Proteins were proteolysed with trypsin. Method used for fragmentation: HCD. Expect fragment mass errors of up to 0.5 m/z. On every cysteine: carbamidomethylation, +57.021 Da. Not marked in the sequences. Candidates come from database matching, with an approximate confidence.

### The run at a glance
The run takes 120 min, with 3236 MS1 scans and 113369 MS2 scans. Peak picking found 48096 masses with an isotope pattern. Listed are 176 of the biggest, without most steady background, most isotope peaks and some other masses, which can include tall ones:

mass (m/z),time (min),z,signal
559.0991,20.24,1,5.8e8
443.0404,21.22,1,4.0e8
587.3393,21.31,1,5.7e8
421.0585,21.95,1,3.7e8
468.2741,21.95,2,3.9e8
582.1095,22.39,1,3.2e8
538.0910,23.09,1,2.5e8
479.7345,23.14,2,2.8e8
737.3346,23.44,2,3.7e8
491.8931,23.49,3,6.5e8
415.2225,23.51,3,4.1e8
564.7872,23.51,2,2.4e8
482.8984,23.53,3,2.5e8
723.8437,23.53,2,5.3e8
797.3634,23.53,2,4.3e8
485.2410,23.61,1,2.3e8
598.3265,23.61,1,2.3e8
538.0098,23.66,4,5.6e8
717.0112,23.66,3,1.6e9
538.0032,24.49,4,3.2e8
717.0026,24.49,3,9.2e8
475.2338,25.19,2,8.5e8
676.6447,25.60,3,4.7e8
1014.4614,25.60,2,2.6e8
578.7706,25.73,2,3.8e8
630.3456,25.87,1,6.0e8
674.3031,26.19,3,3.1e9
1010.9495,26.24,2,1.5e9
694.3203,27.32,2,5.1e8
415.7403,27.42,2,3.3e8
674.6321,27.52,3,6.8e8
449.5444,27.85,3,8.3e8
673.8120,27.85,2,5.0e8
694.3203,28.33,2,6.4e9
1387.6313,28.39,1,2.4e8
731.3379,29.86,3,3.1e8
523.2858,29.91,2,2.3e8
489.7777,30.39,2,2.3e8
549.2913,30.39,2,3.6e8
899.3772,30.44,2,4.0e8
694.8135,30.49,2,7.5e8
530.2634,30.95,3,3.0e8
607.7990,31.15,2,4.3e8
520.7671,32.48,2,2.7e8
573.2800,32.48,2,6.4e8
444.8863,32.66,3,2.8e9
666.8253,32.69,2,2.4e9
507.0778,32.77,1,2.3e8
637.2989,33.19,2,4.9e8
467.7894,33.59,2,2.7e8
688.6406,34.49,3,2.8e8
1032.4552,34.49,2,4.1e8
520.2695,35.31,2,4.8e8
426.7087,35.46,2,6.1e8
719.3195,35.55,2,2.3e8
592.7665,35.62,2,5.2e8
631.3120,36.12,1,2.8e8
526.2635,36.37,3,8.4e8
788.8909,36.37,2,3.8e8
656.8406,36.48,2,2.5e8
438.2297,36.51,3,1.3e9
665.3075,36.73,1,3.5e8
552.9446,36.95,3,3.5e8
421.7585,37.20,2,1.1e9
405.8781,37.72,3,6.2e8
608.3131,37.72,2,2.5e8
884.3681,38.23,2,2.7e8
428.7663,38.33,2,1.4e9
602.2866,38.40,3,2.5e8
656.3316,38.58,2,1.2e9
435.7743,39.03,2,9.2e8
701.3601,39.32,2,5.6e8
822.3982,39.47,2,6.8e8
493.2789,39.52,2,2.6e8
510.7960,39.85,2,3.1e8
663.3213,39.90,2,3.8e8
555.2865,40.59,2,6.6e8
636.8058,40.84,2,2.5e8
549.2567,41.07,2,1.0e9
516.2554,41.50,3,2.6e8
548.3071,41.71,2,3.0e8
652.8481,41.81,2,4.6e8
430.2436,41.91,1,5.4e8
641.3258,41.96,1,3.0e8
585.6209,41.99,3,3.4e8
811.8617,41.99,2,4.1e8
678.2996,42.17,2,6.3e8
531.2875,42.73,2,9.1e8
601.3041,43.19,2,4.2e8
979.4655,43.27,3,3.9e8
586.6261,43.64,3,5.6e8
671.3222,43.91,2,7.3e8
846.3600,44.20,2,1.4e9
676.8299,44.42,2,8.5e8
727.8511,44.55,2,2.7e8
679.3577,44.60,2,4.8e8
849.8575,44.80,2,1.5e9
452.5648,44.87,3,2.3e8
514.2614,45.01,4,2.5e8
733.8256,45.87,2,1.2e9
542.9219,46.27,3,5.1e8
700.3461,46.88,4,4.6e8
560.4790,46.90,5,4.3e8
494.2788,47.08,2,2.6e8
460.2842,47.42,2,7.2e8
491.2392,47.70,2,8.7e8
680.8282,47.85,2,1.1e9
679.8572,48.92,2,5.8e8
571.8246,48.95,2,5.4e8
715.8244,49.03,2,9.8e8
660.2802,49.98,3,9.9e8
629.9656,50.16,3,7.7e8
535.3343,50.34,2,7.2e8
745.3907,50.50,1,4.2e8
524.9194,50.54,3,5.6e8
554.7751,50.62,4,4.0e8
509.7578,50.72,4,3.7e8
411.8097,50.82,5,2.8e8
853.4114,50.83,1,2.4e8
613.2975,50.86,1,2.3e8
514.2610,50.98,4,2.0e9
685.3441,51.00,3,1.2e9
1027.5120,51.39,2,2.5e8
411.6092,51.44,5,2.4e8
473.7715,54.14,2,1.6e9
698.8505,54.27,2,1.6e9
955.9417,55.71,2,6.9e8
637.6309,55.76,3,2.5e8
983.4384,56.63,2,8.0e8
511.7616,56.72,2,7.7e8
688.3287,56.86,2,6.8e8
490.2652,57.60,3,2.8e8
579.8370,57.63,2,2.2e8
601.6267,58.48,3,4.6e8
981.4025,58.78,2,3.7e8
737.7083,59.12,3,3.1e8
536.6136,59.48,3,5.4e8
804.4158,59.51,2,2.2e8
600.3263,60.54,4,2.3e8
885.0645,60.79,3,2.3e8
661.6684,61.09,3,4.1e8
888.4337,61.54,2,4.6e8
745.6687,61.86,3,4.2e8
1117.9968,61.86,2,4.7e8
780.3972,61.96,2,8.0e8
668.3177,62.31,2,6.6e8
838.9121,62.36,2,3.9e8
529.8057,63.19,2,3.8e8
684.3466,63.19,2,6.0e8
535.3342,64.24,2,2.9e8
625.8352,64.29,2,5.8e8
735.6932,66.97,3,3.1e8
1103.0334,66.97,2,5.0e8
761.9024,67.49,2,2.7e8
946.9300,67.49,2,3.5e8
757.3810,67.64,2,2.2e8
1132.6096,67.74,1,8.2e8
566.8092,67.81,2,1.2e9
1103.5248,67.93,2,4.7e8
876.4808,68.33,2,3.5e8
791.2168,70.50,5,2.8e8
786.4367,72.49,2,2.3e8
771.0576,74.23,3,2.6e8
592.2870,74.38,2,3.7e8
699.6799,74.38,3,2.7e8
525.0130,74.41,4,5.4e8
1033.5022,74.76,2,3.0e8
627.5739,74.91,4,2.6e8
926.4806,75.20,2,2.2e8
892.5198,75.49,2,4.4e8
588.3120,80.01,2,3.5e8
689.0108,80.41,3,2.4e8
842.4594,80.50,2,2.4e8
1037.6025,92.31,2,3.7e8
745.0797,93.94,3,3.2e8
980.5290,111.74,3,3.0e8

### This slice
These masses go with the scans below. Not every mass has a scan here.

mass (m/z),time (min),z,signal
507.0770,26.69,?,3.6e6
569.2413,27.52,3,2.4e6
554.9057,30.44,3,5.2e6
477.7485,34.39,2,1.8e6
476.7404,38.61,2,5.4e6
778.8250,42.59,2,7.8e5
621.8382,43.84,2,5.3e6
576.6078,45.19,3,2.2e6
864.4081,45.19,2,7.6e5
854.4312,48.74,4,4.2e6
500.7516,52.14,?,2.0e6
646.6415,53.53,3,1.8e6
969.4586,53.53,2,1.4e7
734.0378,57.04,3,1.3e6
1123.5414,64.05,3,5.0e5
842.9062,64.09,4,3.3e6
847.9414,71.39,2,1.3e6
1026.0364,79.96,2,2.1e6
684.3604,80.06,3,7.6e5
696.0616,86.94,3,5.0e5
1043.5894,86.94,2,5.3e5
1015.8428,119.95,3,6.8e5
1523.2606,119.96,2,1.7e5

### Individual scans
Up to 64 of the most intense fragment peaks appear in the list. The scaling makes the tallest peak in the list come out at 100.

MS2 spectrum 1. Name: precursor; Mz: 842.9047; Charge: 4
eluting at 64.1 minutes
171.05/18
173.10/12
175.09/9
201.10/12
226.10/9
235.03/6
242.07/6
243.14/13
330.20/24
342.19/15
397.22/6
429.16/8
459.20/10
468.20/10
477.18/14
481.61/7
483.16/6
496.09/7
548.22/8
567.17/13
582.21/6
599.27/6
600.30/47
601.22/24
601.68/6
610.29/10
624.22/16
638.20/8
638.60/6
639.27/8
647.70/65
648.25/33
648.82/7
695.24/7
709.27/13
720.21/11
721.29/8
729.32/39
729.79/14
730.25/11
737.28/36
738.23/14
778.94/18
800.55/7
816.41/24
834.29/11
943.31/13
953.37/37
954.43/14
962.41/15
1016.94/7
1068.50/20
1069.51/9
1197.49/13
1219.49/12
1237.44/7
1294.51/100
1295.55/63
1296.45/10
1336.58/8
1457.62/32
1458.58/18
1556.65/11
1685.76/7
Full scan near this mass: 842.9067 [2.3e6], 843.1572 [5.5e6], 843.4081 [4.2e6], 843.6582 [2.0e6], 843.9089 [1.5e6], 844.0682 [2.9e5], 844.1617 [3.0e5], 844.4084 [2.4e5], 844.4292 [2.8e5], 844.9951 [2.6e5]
Fragment ions:
175.09 y1
600.30 y5
729.32 y6
816.41 y7
953.37 y8
477.18 y8²⁺
1068.50 y9
1197.49 y10
599.27 y10²⁺
1294.51 y11
647.70 y11²⁺
1457.62 y12
729.79 y12²⁺
1556.65 y13
778.94 y13²⁺
1685.76 y14
943.31 y16²⁺
1016.94 y17²⁺
171.05 b2
242.07 b3
638.20 b7
737.28 b8
834.29 b9
962.41 b10
481.61 b10²⁺
1237.44 b13
1336.58 b14
582.21 y5-H2O
397.22 b5-NH3
483.16 b6-H2O
1219.49 b13-H2O
709.27 a8
610.29 a7 or b13-H2O²⁺
601.22 y5 13C
738.23 b8 13C
954.43 y8 13C
1069.51 y9 13C
1295.55 y11 13C
1458.58 y12 13C
Proposed sequence: LGAN(deam)GSHVPQTSSVFSIEVYPEDHSEPQSLR
Estimated confidence: 0.80

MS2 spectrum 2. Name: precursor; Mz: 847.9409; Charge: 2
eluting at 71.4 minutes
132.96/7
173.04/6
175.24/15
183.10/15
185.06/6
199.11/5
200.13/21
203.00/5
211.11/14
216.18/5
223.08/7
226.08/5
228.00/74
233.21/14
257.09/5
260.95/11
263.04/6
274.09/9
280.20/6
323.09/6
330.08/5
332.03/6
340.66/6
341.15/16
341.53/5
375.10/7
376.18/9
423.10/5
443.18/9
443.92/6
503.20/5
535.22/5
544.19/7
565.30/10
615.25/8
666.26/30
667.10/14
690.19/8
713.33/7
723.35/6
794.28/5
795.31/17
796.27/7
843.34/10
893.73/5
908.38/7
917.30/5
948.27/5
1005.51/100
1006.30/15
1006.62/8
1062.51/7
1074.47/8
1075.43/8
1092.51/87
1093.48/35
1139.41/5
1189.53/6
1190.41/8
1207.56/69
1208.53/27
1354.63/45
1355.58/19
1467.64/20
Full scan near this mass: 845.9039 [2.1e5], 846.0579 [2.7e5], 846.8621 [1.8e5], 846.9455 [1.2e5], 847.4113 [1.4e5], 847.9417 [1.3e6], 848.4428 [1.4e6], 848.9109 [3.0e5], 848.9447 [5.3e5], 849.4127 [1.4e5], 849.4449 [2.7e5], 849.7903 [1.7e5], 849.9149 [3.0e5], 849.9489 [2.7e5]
Fragment ions:
175.24 y1
274.09 y2
565.30 y4
666.26 y5
795.31 y6
908.38 y7
1005.51 y8
503.20 y8²⁺
1092.51 y9
1207.56 y10
1354.63 y11
1467.64 y12
228.00 b2
341.15 b3
690.19 b6
257.09 y2-NH3
1074.47 y9-H2O
1075.43 y9-NH3
1189.53 y10-H2O
1190.41 y10-NH3
211.11 b2-NH3
323.09 b3-H2O
200.13 a2
667.10 y5 13C
796.27 y6 13C
1093.48 y9 13C
1208.53 y10 13C
1355.58 y11 13C
Proposed sequence: INLFDSPLETQYVR
Estimated confidence: 0.99

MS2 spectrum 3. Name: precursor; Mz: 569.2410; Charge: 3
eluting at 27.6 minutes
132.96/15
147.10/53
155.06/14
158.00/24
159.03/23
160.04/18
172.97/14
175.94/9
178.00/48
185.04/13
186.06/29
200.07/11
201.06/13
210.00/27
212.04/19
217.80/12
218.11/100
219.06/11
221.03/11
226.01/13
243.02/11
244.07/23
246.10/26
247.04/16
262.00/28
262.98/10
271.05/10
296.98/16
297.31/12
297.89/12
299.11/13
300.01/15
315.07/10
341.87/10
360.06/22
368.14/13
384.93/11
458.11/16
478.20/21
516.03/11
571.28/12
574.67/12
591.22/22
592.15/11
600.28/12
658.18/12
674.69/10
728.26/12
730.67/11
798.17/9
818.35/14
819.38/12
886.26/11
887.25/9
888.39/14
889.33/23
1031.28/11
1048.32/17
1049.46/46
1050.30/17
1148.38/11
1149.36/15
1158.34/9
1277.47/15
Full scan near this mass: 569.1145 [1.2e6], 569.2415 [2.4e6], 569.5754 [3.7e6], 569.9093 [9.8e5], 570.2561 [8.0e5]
Fragment ions:
147.10 y1
262.00 y2
478.20 y4
591.22 y5
728.26 y6
888.39 y7
1048.32 y8
574.67 y9²⁺
730.67 y13²⁺
246.10 b2
360.06 b3
818.35 b8
244.07 y2-H2O
1031.28 y8-NH3
218.11 a2
658.18 b7 or b12²⁺
592.15 y5 13C
Proposed sequence: (carb)-MANAGAVCCHLSEDK
Estimated confidence: 0.85

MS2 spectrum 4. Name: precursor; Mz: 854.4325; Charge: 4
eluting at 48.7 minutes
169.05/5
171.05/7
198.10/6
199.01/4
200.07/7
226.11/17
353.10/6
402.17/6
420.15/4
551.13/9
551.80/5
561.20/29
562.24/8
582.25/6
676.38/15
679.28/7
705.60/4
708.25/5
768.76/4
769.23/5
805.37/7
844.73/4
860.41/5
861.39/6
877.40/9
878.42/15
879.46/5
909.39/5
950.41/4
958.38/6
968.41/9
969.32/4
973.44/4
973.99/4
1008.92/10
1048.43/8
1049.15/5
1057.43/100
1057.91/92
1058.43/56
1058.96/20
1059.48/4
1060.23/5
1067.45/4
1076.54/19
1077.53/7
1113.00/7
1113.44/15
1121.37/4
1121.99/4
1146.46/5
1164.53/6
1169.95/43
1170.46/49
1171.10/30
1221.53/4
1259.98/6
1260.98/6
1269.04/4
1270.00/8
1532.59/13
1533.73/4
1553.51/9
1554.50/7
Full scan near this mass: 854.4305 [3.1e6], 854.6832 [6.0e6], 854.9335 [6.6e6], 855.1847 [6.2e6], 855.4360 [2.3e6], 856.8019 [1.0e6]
Fragment ions:
561.20 y5
676.38 y6
805.37 y7
968.41 y8
1067.45 y9
1164.53 y10
1532.59 y14
909.39 y16²⁺
973.44 y17²⁺
1008.92 y18²⁺
1057.43 y19²⁺
1121.99 y20²⁺
1170.46 y21²⁺
1269.04 y23²⁺
200.07 b2
878.42 b9
1076.54 b11
402.17 y3-NH3
950.41 y8-H2O
1146.46 y10-H2O
1048.43 y19-H2O²⁺
860.41 b9-H2O
861.39 b9-NH3
562.24 y5 13C
879.46 b9 13C
969.32 y8 13C
1077.53 b11 13C
1533.73 y14 13C
Proposed sequence: AQKPTPPASPTPQPAQERPPSSPVYEDAAPFR
Estimated confidence: 0.99

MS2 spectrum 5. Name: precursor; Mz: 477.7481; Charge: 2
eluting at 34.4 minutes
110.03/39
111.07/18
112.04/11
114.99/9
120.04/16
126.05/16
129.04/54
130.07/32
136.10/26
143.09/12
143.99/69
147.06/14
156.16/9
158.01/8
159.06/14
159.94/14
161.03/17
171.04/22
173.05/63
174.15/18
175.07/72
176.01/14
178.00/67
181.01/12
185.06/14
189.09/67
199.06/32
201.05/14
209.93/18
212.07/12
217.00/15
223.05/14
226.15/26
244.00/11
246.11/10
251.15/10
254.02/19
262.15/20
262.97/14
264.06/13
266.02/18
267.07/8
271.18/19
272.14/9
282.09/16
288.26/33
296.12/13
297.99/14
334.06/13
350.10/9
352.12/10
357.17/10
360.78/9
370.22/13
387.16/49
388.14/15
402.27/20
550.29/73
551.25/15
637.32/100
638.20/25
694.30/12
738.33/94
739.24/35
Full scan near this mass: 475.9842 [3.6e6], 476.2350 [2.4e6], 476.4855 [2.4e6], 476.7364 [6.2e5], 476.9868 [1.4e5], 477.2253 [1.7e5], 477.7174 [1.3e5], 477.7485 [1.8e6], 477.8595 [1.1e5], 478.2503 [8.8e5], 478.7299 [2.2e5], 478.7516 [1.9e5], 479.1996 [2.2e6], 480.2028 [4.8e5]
Fragment ions:
175.07 y1
288.26 y2
387.16 y3
550.29 y4
637.32 y5
738.33 y6
217.00 b2
158.01 y1-NH3
271.18 y2-NH3
199.06 b2-H2O
189.09 a2
136.10 Y immonium
388.14 y3 13C
551.25 y4 13C
638.20 y5 13C
739.24 y6 13C
Proposed sequence: DTTSYVLR
Estimated confidence: 0.99

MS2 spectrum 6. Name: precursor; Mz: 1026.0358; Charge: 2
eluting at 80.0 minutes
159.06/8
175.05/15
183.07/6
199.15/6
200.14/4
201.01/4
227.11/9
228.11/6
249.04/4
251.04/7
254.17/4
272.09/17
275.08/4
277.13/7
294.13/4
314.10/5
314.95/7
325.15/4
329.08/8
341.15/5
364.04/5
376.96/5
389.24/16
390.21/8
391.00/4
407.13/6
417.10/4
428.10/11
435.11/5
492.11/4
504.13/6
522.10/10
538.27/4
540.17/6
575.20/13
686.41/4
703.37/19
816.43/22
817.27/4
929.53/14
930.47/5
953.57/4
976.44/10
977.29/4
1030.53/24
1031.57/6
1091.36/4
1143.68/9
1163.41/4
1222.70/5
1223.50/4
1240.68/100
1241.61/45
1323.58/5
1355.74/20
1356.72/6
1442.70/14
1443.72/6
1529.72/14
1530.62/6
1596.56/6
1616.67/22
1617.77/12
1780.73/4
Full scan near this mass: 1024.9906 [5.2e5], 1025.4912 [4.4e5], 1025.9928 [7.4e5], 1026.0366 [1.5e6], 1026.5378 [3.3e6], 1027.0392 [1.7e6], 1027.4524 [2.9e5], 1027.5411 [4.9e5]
Fragment ions:
175.05 y1
389.24 y3
575.20 y5
703.37 y6
816.43 y7
929.53 y8
1030.53 y9
1143.68 y10
1240.68 y11
1355.74 y12
1442.70 y13
1529.72 y14
1616.67 y15
159.06 b2
272.09 b3
435.11 b4
522.10 b5
686.41 y6-NH3
1222.70 y11-H2O
254.17 b3-H2O
417.10 b4-H2O
407.13 a4
817.27 y7 13C
930.47 y8 13C
1031.57 y9 13C
1241.61 y11 13C
1356.72 y12 13C
1443.72 y13 13C
1617.77 y15 13C
Proposed sequence: SALYSSSDPLTLLQADTLR
Estimated confidence: 0.99

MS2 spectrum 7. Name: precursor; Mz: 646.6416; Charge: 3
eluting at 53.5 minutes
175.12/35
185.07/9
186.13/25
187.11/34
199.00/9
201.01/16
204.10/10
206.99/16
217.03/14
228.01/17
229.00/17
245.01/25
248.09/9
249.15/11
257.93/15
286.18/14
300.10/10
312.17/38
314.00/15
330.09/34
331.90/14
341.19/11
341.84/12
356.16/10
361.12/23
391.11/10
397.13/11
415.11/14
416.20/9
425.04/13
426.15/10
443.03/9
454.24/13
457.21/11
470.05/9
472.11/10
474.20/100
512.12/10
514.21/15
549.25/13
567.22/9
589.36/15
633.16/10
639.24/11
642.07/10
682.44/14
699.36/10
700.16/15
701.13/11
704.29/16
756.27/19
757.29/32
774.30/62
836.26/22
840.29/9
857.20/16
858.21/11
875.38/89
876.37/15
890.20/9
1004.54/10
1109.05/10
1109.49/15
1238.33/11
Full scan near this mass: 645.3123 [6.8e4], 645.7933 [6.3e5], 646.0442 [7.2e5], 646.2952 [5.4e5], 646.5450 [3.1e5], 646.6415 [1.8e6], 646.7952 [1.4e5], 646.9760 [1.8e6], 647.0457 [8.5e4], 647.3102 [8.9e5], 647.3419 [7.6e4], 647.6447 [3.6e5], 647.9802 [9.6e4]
Fragment ions:
175.12 y1
361.12 y3
474.20 y4
589.36 y5
774.30 y7
875.38 y8
1109.49 y10
229.00 b2
330.09 b3
514.21 b5
457.21 y4-NH3
756.27 y7-H2O
757.29 y7-NH3
312.17 b3-H2O
567.22 b6-H2O
201.01 a2
876.37 y8 13C
Proposed sequence: IDTIAADESFTQGDLGER
Estimated confidence: 0.99

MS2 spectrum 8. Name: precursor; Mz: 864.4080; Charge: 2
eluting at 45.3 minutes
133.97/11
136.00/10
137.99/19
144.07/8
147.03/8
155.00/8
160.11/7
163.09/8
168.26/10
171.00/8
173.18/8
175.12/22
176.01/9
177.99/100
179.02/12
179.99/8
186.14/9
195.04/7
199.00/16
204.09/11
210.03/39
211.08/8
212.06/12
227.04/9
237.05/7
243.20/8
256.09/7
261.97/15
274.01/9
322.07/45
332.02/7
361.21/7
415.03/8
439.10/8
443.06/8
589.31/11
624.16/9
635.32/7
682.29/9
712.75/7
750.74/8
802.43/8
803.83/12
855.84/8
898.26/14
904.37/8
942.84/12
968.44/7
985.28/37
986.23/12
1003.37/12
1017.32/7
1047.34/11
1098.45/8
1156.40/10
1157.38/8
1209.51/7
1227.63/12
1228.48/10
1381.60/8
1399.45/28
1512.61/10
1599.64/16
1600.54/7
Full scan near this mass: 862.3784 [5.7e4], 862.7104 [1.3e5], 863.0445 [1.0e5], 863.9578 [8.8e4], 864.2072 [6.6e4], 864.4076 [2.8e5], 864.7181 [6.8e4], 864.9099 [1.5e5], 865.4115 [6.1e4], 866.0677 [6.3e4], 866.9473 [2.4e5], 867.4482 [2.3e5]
Fragment ions:
175.12 y1
322.07 y2
682.29 y6
898.26 y8
985.28 y9
1098.45 y10
1227.63 y11
1399.45 y13
1512.61 y14
1599.64 y15
968.44 y9-NH3
1209.51 y11-H2O
1381.60 y13-H2O
199.00 b2-NH3
802.43 a8
986.23 y9 13C
1228.48 y11 13C
1600.54 y15 13C
Proposed sequence: KSLGDEISSETSGDFR
Estimated confidence: 0.99

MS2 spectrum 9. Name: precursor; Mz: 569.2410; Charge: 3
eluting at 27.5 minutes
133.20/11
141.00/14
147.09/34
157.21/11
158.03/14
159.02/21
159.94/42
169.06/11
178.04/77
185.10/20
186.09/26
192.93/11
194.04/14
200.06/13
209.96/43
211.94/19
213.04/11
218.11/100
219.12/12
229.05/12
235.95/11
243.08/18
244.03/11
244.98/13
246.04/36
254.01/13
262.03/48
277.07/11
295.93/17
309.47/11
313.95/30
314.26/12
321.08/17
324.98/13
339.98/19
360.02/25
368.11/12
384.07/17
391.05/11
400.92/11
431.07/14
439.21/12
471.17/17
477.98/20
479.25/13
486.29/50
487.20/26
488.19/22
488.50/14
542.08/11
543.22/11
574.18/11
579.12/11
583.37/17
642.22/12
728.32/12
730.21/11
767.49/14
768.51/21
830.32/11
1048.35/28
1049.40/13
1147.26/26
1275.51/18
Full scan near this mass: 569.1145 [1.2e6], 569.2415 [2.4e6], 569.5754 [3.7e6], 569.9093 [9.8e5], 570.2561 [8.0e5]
Same precursor as scan 3 and at about the same time. The peaks in common include that scan's b2, b3, y1, y2, y4, y6 and y8.
Fragment ions:
147.09 y1
262.03 y2
391.05 y3
477.98 y4
728.32 y6
1048.35 y8
1147.26 y9
1275.51 y11
246.04 b2
360.02 b3
431.07 b4
471.17 b5-NH3
542.08 b6-NH3
218.11 a2
574.18 y9²⁺ or y5-NH3
1049.40 y8 13C
Proposed sequence: (carb)-MANAGAVCCHLSEDK
Estimated confidence: 0.85

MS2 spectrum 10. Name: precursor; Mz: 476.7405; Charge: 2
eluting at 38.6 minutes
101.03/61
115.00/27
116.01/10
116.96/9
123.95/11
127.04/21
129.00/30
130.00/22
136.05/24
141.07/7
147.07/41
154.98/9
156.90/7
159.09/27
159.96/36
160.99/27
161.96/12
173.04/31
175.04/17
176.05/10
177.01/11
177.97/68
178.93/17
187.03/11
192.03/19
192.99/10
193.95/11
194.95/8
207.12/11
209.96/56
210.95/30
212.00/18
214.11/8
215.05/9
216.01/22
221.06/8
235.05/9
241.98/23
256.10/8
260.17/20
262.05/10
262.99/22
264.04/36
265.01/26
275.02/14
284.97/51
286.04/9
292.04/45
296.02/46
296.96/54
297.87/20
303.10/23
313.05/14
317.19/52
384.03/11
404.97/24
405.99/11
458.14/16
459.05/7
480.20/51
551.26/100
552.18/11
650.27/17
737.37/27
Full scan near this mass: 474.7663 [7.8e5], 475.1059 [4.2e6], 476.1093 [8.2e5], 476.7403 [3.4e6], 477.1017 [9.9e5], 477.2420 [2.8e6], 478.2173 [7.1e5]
Fragment ions:
147.07 y1
260.17 y2
317.19 y3
480.20 y4
551.26 y5
650.27 y6
737.37 y7
101.03 b1
216.01 b2
303.10 b3
129.00 y1-H2O
284.97 b3-H2O
384.03 b4-H2O
275.02 a3
136.05 Y immonium
552.18 y5 13C
Proposed sequence: (carb)-GDSVAYGLK
Estimated confidence: 0.80

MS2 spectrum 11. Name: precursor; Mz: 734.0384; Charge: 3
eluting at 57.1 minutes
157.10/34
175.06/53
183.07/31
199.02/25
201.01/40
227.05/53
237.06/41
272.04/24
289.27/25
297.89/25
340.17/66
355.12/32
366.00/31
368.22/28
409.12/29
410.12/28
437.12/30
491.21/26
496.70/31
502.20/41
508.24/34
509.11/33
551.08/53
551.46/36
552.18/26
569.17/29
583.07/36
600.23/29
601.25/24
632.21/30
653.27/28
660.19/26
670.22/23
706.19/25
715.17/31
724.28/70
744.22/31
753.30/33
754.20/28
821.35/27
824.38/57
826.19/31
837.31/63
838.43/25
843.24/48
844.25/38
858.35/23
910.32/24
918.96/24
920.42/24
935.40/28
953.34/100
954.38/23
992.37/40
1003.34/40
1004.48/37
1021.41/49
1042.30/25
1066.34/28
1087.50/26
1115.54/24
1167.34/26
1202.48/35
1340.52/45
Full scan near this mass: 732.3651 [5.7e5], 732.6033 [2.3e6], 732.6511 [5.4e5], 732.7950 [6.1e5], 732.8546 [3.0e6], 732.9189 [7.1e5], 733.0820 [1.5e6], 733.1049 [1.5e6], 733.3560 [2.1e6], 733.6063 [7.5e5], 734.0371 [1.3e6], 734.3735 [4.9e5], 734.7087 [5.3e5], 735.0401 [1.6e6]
Fragment ions:
175.06 y1
289.27 y3
753.30 y7
824.38 y8
953.34 y9
1066.34 y10
821.35 b8
920.42 b9
1021.41 b10
724.28 b14²⁺
272.04 y3-NH3
157.10 a2 or y1-H2O
935.40 y9-H2O or y18-H2O²⁺
954.38 y9 13C
Proposed sequence: ALQDAGHQVTILEASDYVGGR
Estimated confidence: 0.99

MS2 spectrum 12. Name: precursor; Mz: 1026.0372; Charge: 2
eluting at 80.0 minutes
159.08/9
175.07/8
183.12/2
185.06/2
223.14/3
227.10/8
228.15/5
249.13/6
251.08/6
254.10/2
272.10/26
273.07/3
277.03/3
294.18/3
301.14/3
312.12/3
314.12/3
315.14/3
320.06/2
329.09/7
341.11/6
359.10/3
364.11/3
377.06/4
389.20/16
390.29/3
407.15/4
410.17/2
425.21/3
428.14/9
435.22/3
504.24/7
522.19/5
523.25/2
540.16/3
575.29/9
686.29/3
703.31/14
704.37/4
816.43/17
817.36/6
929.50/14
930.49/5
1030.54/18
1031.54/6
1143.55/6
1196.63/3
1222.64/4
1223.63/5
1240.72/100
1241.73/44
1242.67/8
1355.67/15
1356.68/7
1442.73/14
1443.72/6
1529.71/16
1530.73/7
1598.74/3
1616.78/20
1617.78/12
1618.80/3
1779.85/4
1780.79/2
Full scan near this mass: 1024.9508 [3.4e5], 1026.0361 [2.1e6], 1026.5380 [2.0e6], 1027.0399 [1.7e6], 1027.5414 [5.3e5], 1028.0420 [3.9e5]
Same precursor as scan 6 and at about the same time. Shared peaks include scan 6's y7, y8, y9, y10, y11, y12, y13 and y15.
Fragment ions:
175.07 y1
389.20 y3
575.29 y5
703.31 y6
816.43 y7
929.50 y8
1030.54 y9
1143.55 y10
1240.72 y11
1355.67 y12
1442.73 y13
1616.78 y15
1779.85 y16
159.08 b2
272.10 b3
435.22 b4
522.19 b5
686.29 y6-NH3
1222.64 y11-H2O
1223.63 y11-NH3
1598.74 y15-H2O
254.10 b3-H2O
407.15 a4
1529.71 y14 or b15-H2O
390.29 y3 13C
523.25 b5 13C
704.37 y6 13C
817.36 y7 13C
930.49 y8 13C
1031.54 y9 13C
1241.73 y11 13C
1356.68 y12 13C
1443.72 y13 13C
1617.78 y15 13C
1780.79 y16 13C
Proposed sequence: SALYSSSDPLTLLQADTLR
Estimated confidence: 0.99

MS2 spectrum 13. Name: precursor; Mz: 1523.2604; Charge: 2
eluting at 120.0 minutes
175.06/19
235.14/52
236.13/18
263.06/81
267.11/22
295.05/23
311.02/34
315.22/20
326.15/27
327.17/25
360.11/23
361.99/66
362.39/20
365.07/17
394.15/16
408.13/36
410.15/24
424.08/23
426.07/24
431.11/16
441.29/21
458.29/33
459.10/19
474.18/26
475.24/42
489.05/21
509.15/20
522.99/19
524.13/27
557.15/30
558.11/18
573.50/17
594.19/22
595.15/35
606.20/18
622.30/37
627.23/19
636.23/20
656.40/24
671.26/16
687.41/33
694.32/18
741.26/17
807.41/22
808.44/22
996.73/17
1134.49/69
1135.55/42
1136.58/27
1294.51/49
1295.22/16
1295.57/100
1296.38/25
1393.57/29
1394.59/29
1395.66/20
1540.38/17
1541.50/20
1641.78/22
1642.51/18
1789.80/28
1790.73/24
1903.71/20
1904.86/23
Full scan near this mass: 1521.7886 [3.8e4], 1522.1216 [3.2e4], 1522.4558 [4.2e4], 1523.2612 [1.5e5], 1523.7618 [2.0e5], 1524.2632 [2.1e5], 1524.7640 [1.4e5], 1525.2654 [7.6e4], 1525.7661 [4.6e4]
Fragment ions:
175.06 y1
524.13 y4
595.15 y5
694.32 y6
807.41 y7
1134.49 y10
1294.51 y11
1393.57 y12
1641.78 y14
1903.71 y16
263.06 b2
361.99 b3
475.24 b4
622.30 b5
360.11 y3-NH3
235.14 a2
594.19 a5
741.26 a6
1135.55 y10 13C
1394.59 y12 13C
1904.86 y16 13C
Proposed sequence: YVVLFFYPLDFTFVCPTEIVAFSDR
Estimated confidence: 0.99

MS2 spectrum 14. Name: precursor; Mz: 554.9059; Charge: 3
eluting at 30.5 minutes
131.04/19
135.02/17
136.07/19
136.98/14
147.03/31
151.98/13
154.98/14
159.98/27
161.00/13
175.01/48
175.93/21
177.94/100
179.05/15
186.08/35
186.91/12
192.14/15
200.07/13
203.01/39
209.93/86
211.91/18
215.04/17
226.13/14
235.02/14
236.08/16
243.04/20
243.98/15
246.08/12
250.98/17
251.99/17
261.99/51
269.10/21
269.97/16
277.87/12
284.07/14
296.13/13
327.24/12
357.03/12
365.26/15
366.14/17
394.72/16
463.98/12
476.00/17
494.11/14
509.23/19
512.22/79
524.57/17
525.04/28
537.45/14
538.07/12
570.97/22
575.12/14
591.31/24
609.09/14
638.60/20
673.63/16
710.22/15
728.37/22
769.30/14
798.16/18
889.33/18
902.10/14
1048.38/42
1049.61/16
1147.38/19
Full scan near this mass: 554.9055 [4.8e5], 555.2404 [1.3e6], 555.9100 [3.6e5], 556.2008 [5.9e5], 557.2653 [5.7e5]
Compared with scan 3, the neutral mass is about 43.01 Da lighter. Shared peaks include that scan's y1, y2, y5, y6 and y8. Moved by the same mass: scan 3's b2 to 203.01.
Fragment ions:
147.03 y1
261.99 y2
591.31 y5
296.13 y5²⁺
728.37 y6
1048.38 y8
524.57 y8²⁺
1147.38 y9
673.63 y12²⁺
203.01 b2
175.01 a2
Proposed sequence: MANAGAVCCHLSEDK
Estimated confidence: 0.99

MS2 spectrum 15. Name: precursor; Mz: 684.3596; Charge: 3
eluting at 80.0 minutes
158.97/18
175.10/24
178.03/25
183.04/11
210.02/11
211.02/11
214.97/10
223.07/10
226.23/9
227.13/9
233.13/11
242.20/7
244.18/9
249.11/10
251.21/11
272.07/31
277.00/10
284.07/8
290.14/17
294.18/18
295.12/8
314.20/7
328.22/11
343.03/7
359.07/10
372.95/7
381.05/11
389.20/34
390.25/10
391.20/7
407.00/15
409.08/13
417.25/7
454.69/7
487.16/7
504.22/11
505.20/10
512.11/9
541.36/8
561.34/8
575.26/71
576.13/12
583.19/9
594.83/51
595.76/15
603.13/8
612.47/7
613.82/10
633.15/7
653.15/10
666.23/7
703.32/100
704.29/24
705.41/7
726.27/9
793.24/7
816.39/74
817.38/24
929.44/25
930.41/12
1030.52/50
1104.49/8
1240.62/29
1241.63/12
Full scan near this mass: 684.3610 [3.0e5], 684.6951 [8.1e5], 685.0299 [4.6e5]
Same neutral mass as scan 6, at another charge and at about the same time. The peaks in common include that scan's y1, y3, y5, y6, y7, y8, y9 and y11.
Fragment ions:
175.10 y1
389.20 y3
504.22 y4
575.26 y5
703.32 y6
816.39 y7
929.44 y8
1030.52 y9
1240.62 y11
158.97 b2
272.07 b3
454.69 b9²⁺
487.16 y4-NH3
417.25 b4-H2O
793.24 b8-H2O
1104.49 b11-H2O
244.18 a3
390.25 y3 13C
576.13 y5 13C
704.29 y6 13C
817.38 y7 13C
930.41 y8 13C
1241.63 y11 13C
Proposed sequence: SALYSSSDPLTLLQADTLR
Estimated confidence: 0.99

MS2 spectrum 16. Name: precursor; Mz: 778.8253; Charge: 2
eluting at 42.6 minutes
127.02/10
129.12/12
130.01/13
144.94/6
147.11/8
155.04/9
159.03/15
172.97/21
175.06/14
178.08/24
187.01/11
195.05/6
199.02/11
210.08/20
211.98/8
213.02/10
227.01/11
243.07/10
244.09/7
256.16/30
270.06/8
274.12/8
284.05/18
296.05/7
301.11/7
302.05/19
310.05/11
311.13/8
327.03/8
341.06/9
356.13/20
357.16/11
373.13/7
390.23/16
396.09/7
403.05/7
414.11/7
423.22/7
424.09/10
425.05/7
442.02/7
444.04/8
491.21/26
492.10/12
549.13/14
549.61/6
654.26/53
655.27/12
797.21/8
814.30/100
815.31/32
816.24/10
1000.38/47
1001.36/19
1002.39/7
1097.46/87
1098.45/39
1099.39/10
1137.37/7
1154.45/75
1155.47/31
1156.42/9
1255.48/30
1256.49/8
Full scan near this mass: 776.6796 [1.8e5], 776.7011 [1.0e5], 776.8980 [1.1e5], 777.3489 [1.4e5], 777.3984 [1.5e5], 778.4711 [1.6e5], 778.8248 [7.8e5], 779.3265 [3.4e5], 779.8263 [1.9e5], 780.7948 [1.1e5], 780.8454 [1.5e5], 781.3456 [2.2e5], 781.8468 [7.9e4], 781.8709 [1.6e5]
Fragment ions:
175.06 y1
390.23 y3
491.21 y4
654.26 y5
814.30 y6
1000.38 y7
1097.46 y8
549.13 y8²⁺
1154.45 y9
1255.48 y10
172.97 b2
302.05 b3
403.05 b4
373.13 y3-NH3
797.21 y6-NH3
1137.37 y9-NH3
155.04 b2-H2O
284.05 b3-H2O
442.02 b5-H2O
144.94 a2
274.12 a3
159.03 W immonium
655.27 y5 13C
815.31 y6 13C
1001.36 y7 13C
1098.45 y8 13C
1155.47 y9 13C
1256.49 y10 13C
Proposed sequence: DGETGPWCYTTNR
Estimated confidence: 0.99

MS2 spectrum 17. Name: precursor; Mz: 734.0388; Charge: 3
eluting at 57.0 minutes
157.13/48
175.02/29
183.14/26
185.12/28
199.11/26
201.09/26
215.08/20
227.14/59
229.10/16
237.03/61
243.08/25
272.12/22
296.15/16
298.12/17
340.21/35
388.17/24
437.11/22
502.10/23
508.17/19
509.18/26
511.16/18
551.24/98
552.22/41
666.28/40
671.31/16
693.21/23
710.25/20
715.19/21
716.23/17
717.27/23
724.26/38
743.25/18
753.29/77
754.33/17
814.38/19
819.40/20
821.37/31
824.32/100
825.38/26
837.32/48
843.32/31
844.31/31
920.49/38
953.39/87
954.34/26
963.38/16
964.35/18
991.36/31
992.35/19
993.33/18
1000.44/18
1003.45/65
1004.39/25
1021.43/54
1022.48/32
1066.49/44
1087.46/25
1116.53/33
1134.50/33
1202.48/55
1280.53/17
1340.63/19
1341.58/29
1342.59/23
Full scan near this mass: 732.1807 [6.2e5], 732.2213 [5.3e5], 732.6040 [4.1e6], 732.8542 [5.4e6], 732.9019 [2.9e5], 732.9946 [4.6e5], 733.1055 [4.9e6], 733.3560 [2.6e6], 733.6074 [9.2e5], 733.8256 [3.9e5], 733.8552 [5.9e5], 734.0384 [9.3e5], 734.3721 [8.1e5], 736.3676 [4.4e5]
The same precursor as scan 11 and at about the same time. The peaks in common include scan 11's b9, b10, b14²⁺, y1, y7, y8, y9 and y10.
Fragment ions:
175.02 y1
388.17 y4
551.24 y5
666.28 y6
753.29 y7
824.32 y8
953.39 y9
1066.49 y10
1280.53 y12
185.12 b2
693.21 b7
821.37 b8
920.49 b9
1021.43 b10
511.16 b10²⁺
1134.50 b11
724.26 b14²⁺
215.08 y2-NH3
272.12 y3-NH3
296.15 b3-NH3
1003.45 b10-H2O
1116.53 b11-H2O
157.13 a2
814.38 y15-NH3²⁺ or y15-H2O²⁺
552.22 y5 13C
954.34 y9 13C
1004.39 b10-H2O 13C
1022.48 b10 13C
Proposed sequence: ALQDAGHQVTILEASDYVGGR
Estimated confidence: 0.99

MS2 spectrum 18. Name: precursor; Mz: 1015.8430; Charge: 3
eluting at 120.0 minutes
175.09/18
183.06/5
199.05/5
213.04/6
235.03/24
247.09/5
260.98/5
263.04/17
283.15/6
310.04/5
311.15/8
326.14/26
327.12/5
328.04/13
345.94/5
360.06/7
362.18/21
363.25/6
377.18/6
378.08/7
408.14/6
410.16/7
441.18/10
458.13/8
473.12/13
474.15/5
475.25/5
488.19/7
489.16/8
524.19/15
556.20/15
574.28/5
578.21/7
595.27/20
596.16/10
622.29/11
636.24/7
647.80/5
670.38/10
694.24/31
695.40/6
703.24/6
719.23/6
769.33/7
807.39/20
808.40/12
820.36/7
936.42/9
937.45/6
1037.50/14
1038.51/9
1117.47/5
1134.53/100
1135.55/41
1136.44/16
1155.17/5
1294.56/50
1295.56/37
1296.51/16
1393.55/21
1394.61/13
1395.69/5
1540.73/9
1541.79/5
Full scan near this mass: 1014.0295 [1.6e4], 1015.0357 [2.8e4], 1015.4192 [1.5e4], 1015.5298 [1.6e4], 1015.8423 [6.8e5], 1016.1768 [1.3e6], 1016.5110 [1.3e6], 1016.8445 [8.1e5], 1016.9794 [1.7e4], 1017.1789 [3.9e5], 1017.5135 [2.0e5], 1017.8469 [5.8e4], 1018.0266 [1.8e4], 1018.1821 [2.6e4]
Same neutral mass as scan 13, at another charge and at about the same time. The peaks in common include scan 13's y1, y4, y5, y6, y7, y10, y11 and y12.
Fragment ions:
175.09 y1
377.18 y3
524.19 y4
595.27 y5
694.24 y6
807.39 y7
936.42 y8
1037.50 y9
1134.53 y10
1294.56 y11
647.80 y11²⁺
1393.55 y12
1540.73 y13
263.04 b2
362.18 b3
475.25 b4
622.29 b5
769.33 b6
360.06 y3-NH3
578.21 y5-NH3
1117.47 y10-NH3
235.03 a2
363.25 b3 13C
596.16 y5 13C
695.40 y6 13C
808.40 y7 13C
937.45 y8 13C
1038.51 y9 13C
1135.55 y10 13C
1295.56 y11 13C
1394.61 y12 13C
1541.79 y13 13C
Proposed sequence: YVVLFFYPLDFTFVCPTEIVAFSDR
Estimated confidence: 0.99

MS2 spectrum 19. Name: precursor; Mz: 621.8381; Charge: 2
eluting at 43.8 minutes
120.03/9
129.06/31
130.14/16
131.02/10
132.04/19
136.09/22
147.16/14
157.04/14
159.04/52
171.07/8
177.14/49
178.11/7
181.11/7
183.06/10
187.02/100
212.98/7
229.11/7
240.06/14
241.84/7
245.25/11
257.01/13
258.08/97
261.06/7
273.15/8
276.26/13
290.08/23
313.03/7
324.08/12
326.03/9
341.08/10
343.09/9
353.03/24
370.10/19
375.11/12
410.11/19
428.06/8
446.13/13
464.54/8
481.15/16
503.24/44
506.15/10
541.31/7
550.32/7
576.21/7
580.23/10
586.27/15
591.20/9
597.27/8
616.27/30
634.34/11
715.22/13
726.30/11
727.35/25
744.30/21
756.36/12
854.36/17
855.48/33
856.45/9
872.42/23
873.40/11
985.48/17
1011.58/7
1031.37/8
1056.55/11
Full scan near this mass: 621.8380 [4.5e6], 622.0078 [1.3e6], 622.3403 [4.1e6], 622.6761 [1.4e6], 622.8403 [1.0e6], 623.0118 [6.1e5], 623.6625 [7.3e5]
Fragment ions:
147.16 y1
375.11 y3
446.13 y4
503.24 y5
616.27 y6
744.30 y7
872.42 y8
985.48 y9
1056.55 y10
187.02 b2
258.08 b3
129.06 y1-H2O
727.35 y7-NH3
240.06 b3-H2O
481.15 b5-H2O
159.04 a2
343.09 a4
873.40 y8 13C
Proposed sequence: DAALQQLGAVEK
Estimated confidence: 0.99

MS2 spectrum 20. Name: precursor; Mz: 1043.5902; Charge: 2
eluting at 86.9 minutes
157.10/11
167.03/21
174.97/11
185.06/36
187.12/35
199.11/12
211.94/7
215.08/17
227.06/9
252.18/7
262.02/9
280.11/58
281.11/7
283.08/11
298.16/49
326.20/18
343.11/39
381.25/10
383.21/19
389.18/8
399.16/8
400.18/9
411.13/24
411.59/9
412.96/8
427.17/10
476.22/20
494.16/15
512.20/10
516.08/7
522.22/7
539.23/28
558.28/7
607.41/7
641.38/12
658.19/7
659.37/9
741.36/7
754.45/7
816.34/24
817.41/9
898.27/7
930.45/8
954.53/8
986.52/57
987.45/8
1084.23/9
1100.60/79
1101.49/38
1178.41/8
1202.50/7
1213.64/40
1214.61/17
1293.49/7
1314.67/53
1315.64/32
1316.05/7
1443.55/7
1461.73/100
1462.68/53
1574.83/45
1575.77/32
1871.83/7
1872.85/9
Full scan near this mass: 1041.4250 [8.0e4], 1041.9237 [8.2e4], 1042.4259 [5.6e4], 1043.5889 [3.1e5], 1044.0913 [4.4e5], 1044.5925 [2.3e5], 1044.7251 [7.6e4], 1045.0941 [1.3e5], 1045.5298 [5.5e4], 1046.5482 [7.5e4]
Fragment ions:
174.97 y1
343.11 y3
539.23 y5
816.34 y7
986.52 y9
1213.64 y11
1314.67 y12
1461.73 y13
1574.83 y14
215.08 b2
399.16 b4
512.20 b5
157.10 y1-H2O
326.20 y3-NH3
522.22 y5-NH3
381.25 b4-H2O
494.16 b5-H2O
754.45 b7-H2O
187.12 a2
1100.60 y10 or b10
817.41 y7 13C
987.45 y9 13C
1214.61 y11 13C
1315.64 y12 13C
1462.68 y13 13C
1575.77 y14 13C
Proposed sequence: TLPSIIFTINGINYPVPAR
Estimated confidence: 0.99

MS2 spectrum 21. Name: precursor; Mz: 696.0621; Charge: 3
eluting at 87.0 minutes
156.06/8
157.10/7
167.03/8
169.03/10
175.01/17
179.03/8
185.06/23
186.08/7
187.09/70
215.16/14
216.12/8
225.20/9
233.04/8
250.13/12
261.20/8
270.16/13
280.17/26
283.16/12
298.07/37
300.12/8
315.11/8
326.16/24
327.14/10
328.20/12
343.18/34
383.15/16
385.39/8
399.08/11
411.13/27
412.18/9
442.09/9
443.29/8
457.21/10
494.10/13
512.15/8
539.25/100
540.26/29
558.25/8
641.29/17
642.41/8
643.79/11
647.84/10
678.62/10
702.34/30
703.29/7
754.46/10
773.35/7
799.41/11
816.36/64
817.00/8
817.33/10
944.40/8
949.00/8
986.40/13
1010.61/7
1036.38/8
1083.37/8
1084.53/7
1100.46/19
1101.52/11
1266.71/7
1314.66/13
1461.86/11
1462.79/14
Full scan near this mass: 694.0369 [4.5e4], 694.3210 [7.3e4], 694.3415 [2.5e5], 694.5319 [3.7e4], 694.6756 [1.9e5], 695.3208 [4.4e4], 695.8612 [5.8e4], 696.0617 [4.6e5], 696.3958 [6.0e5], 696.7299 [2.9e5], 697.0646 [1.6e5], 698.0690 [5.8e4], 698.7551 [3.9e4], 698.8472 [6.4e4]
Same neutral mass as scan 20, in a different charge state and at about the same time. Shared peaks include that scan's b4, b5, y1, y3, y5, y7, y12 and y13.
Fragment ions:
175.01 y1
343.18 y3
442.09 y4
539.25 y5
270.16 y5²⁺
702.34 y6
816.36 y7
1314.66 y12
1461.86 y13
215.16 b2
399.08 b4
512.15 b5
326.16 y3-NH3
799.41 y7-NH3
754.46 b7-H2O
187.09 a2
986.40 y9 or b9
1100.46 y10 or b10
540.26 y5 13C
703.29 y6 13C
Proposed sequence: TLPSIIFTINGINYPVPAR
Estimated confidence: 0.99

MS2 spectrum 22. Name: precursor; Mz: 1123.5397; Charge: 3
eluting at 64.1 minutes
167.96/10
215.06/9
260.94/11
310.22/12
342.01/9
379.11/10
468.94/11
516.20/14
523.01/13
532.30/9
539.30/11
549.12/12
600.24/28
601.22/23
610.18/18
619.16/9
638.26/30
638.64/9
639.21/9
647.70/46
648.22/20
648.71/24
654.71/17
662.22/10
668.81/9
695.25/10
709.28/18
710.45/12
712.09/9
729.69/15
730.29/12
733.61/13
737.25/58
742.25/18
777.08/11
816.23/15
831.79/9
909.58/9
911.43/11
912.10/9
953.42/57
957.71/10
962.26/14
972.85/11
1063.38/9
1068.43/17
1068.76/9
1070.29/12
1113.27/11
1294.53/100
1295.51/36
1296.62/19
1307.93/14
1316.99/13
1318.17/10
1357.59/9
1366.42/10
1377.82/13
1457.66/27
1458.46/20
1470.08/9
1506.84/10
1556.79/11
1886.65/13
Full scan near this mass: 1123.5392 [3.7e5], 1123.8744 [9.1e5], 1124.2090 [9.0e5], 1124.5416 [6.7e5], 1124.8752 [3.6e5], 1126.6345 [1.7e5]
Fragment ions:
600.24 y5
953.42 y8
1068.43 y9
1294.53 y11
647.70 y11²⁺
1457.66 y12
1556.79 y13
1316.99 y23²⁺
1366.42 y24²⁺
911.43 y24³⁺
1506.84 y27²⁺
638.26 b7
737.25 b8
962.26 b10
1063.38 b11
532.30 b11²⁺
619.16 b13²⁺
668.81 b14²⁺
742.25 b15²⁺
709.28 a8
610.18 a7 or b13-H2O²⁺
1295.51 y11 13C
1458.46 y12 13C
Proposed sequence: LGAN(deam)GSHVPQTSSVFSIEVYPEDHSEPQSLR
Estimated confidence: 0.90

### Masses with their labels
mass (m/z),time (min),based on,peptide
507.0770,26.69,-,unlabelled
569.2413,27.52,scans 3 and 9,(carb)-MANAGAVCCHLSEDK
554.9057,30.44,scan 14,MANAGAVCCHLSEDK
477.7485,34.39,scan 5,DTTSYVLR
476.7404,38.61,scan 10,(carb)-GDSVAYGLK (uncertain)
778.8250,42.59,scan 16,DGETGPWCYTTNR
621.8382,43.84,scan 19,DAALQQLGAVEK
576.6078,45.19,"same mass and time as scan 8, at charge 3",KSLGDEISSETSGDFR
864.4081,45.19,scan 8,KSLGDEISSETSGDFR
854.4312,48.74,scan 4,AQKPTPPASPTPQPAQERPPSSPVYEDAAPFR
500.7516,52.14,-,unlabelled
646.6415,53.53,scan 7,IDTIAADESFTQGDLGER
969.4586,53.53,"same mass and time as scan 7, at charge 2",IDTIAADESFTQGDLGER
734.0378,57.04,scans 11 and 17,ALQDAGHQVTILEASDYVGGR
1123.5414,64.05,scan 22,LGAN(deam)GSHVPQTSSVFSIEVYPEDHSEPQSLR
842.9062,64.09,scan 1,LGAN(deam)GSHVPQTSSVFSIEVYPEDHSEPQSLR (uncertain)
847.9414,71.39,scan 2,INLFDSPLETQYVR
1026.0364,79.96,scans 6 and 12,SALYSSSDPLTLLQADTLR
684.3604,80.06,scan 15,SALYSSSDPLTLLQADTLR
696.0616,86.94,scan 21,TLPSIIFTINGINYPVPAR
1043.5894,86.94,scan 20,TLPSIIFTINGINYPVPAR
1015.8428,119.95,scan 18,YVVLFFYPLDFTFVCPTEIVAFSDR
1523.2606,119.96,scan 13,YVVLFFYPLDFTFVCPTEIVAFSDR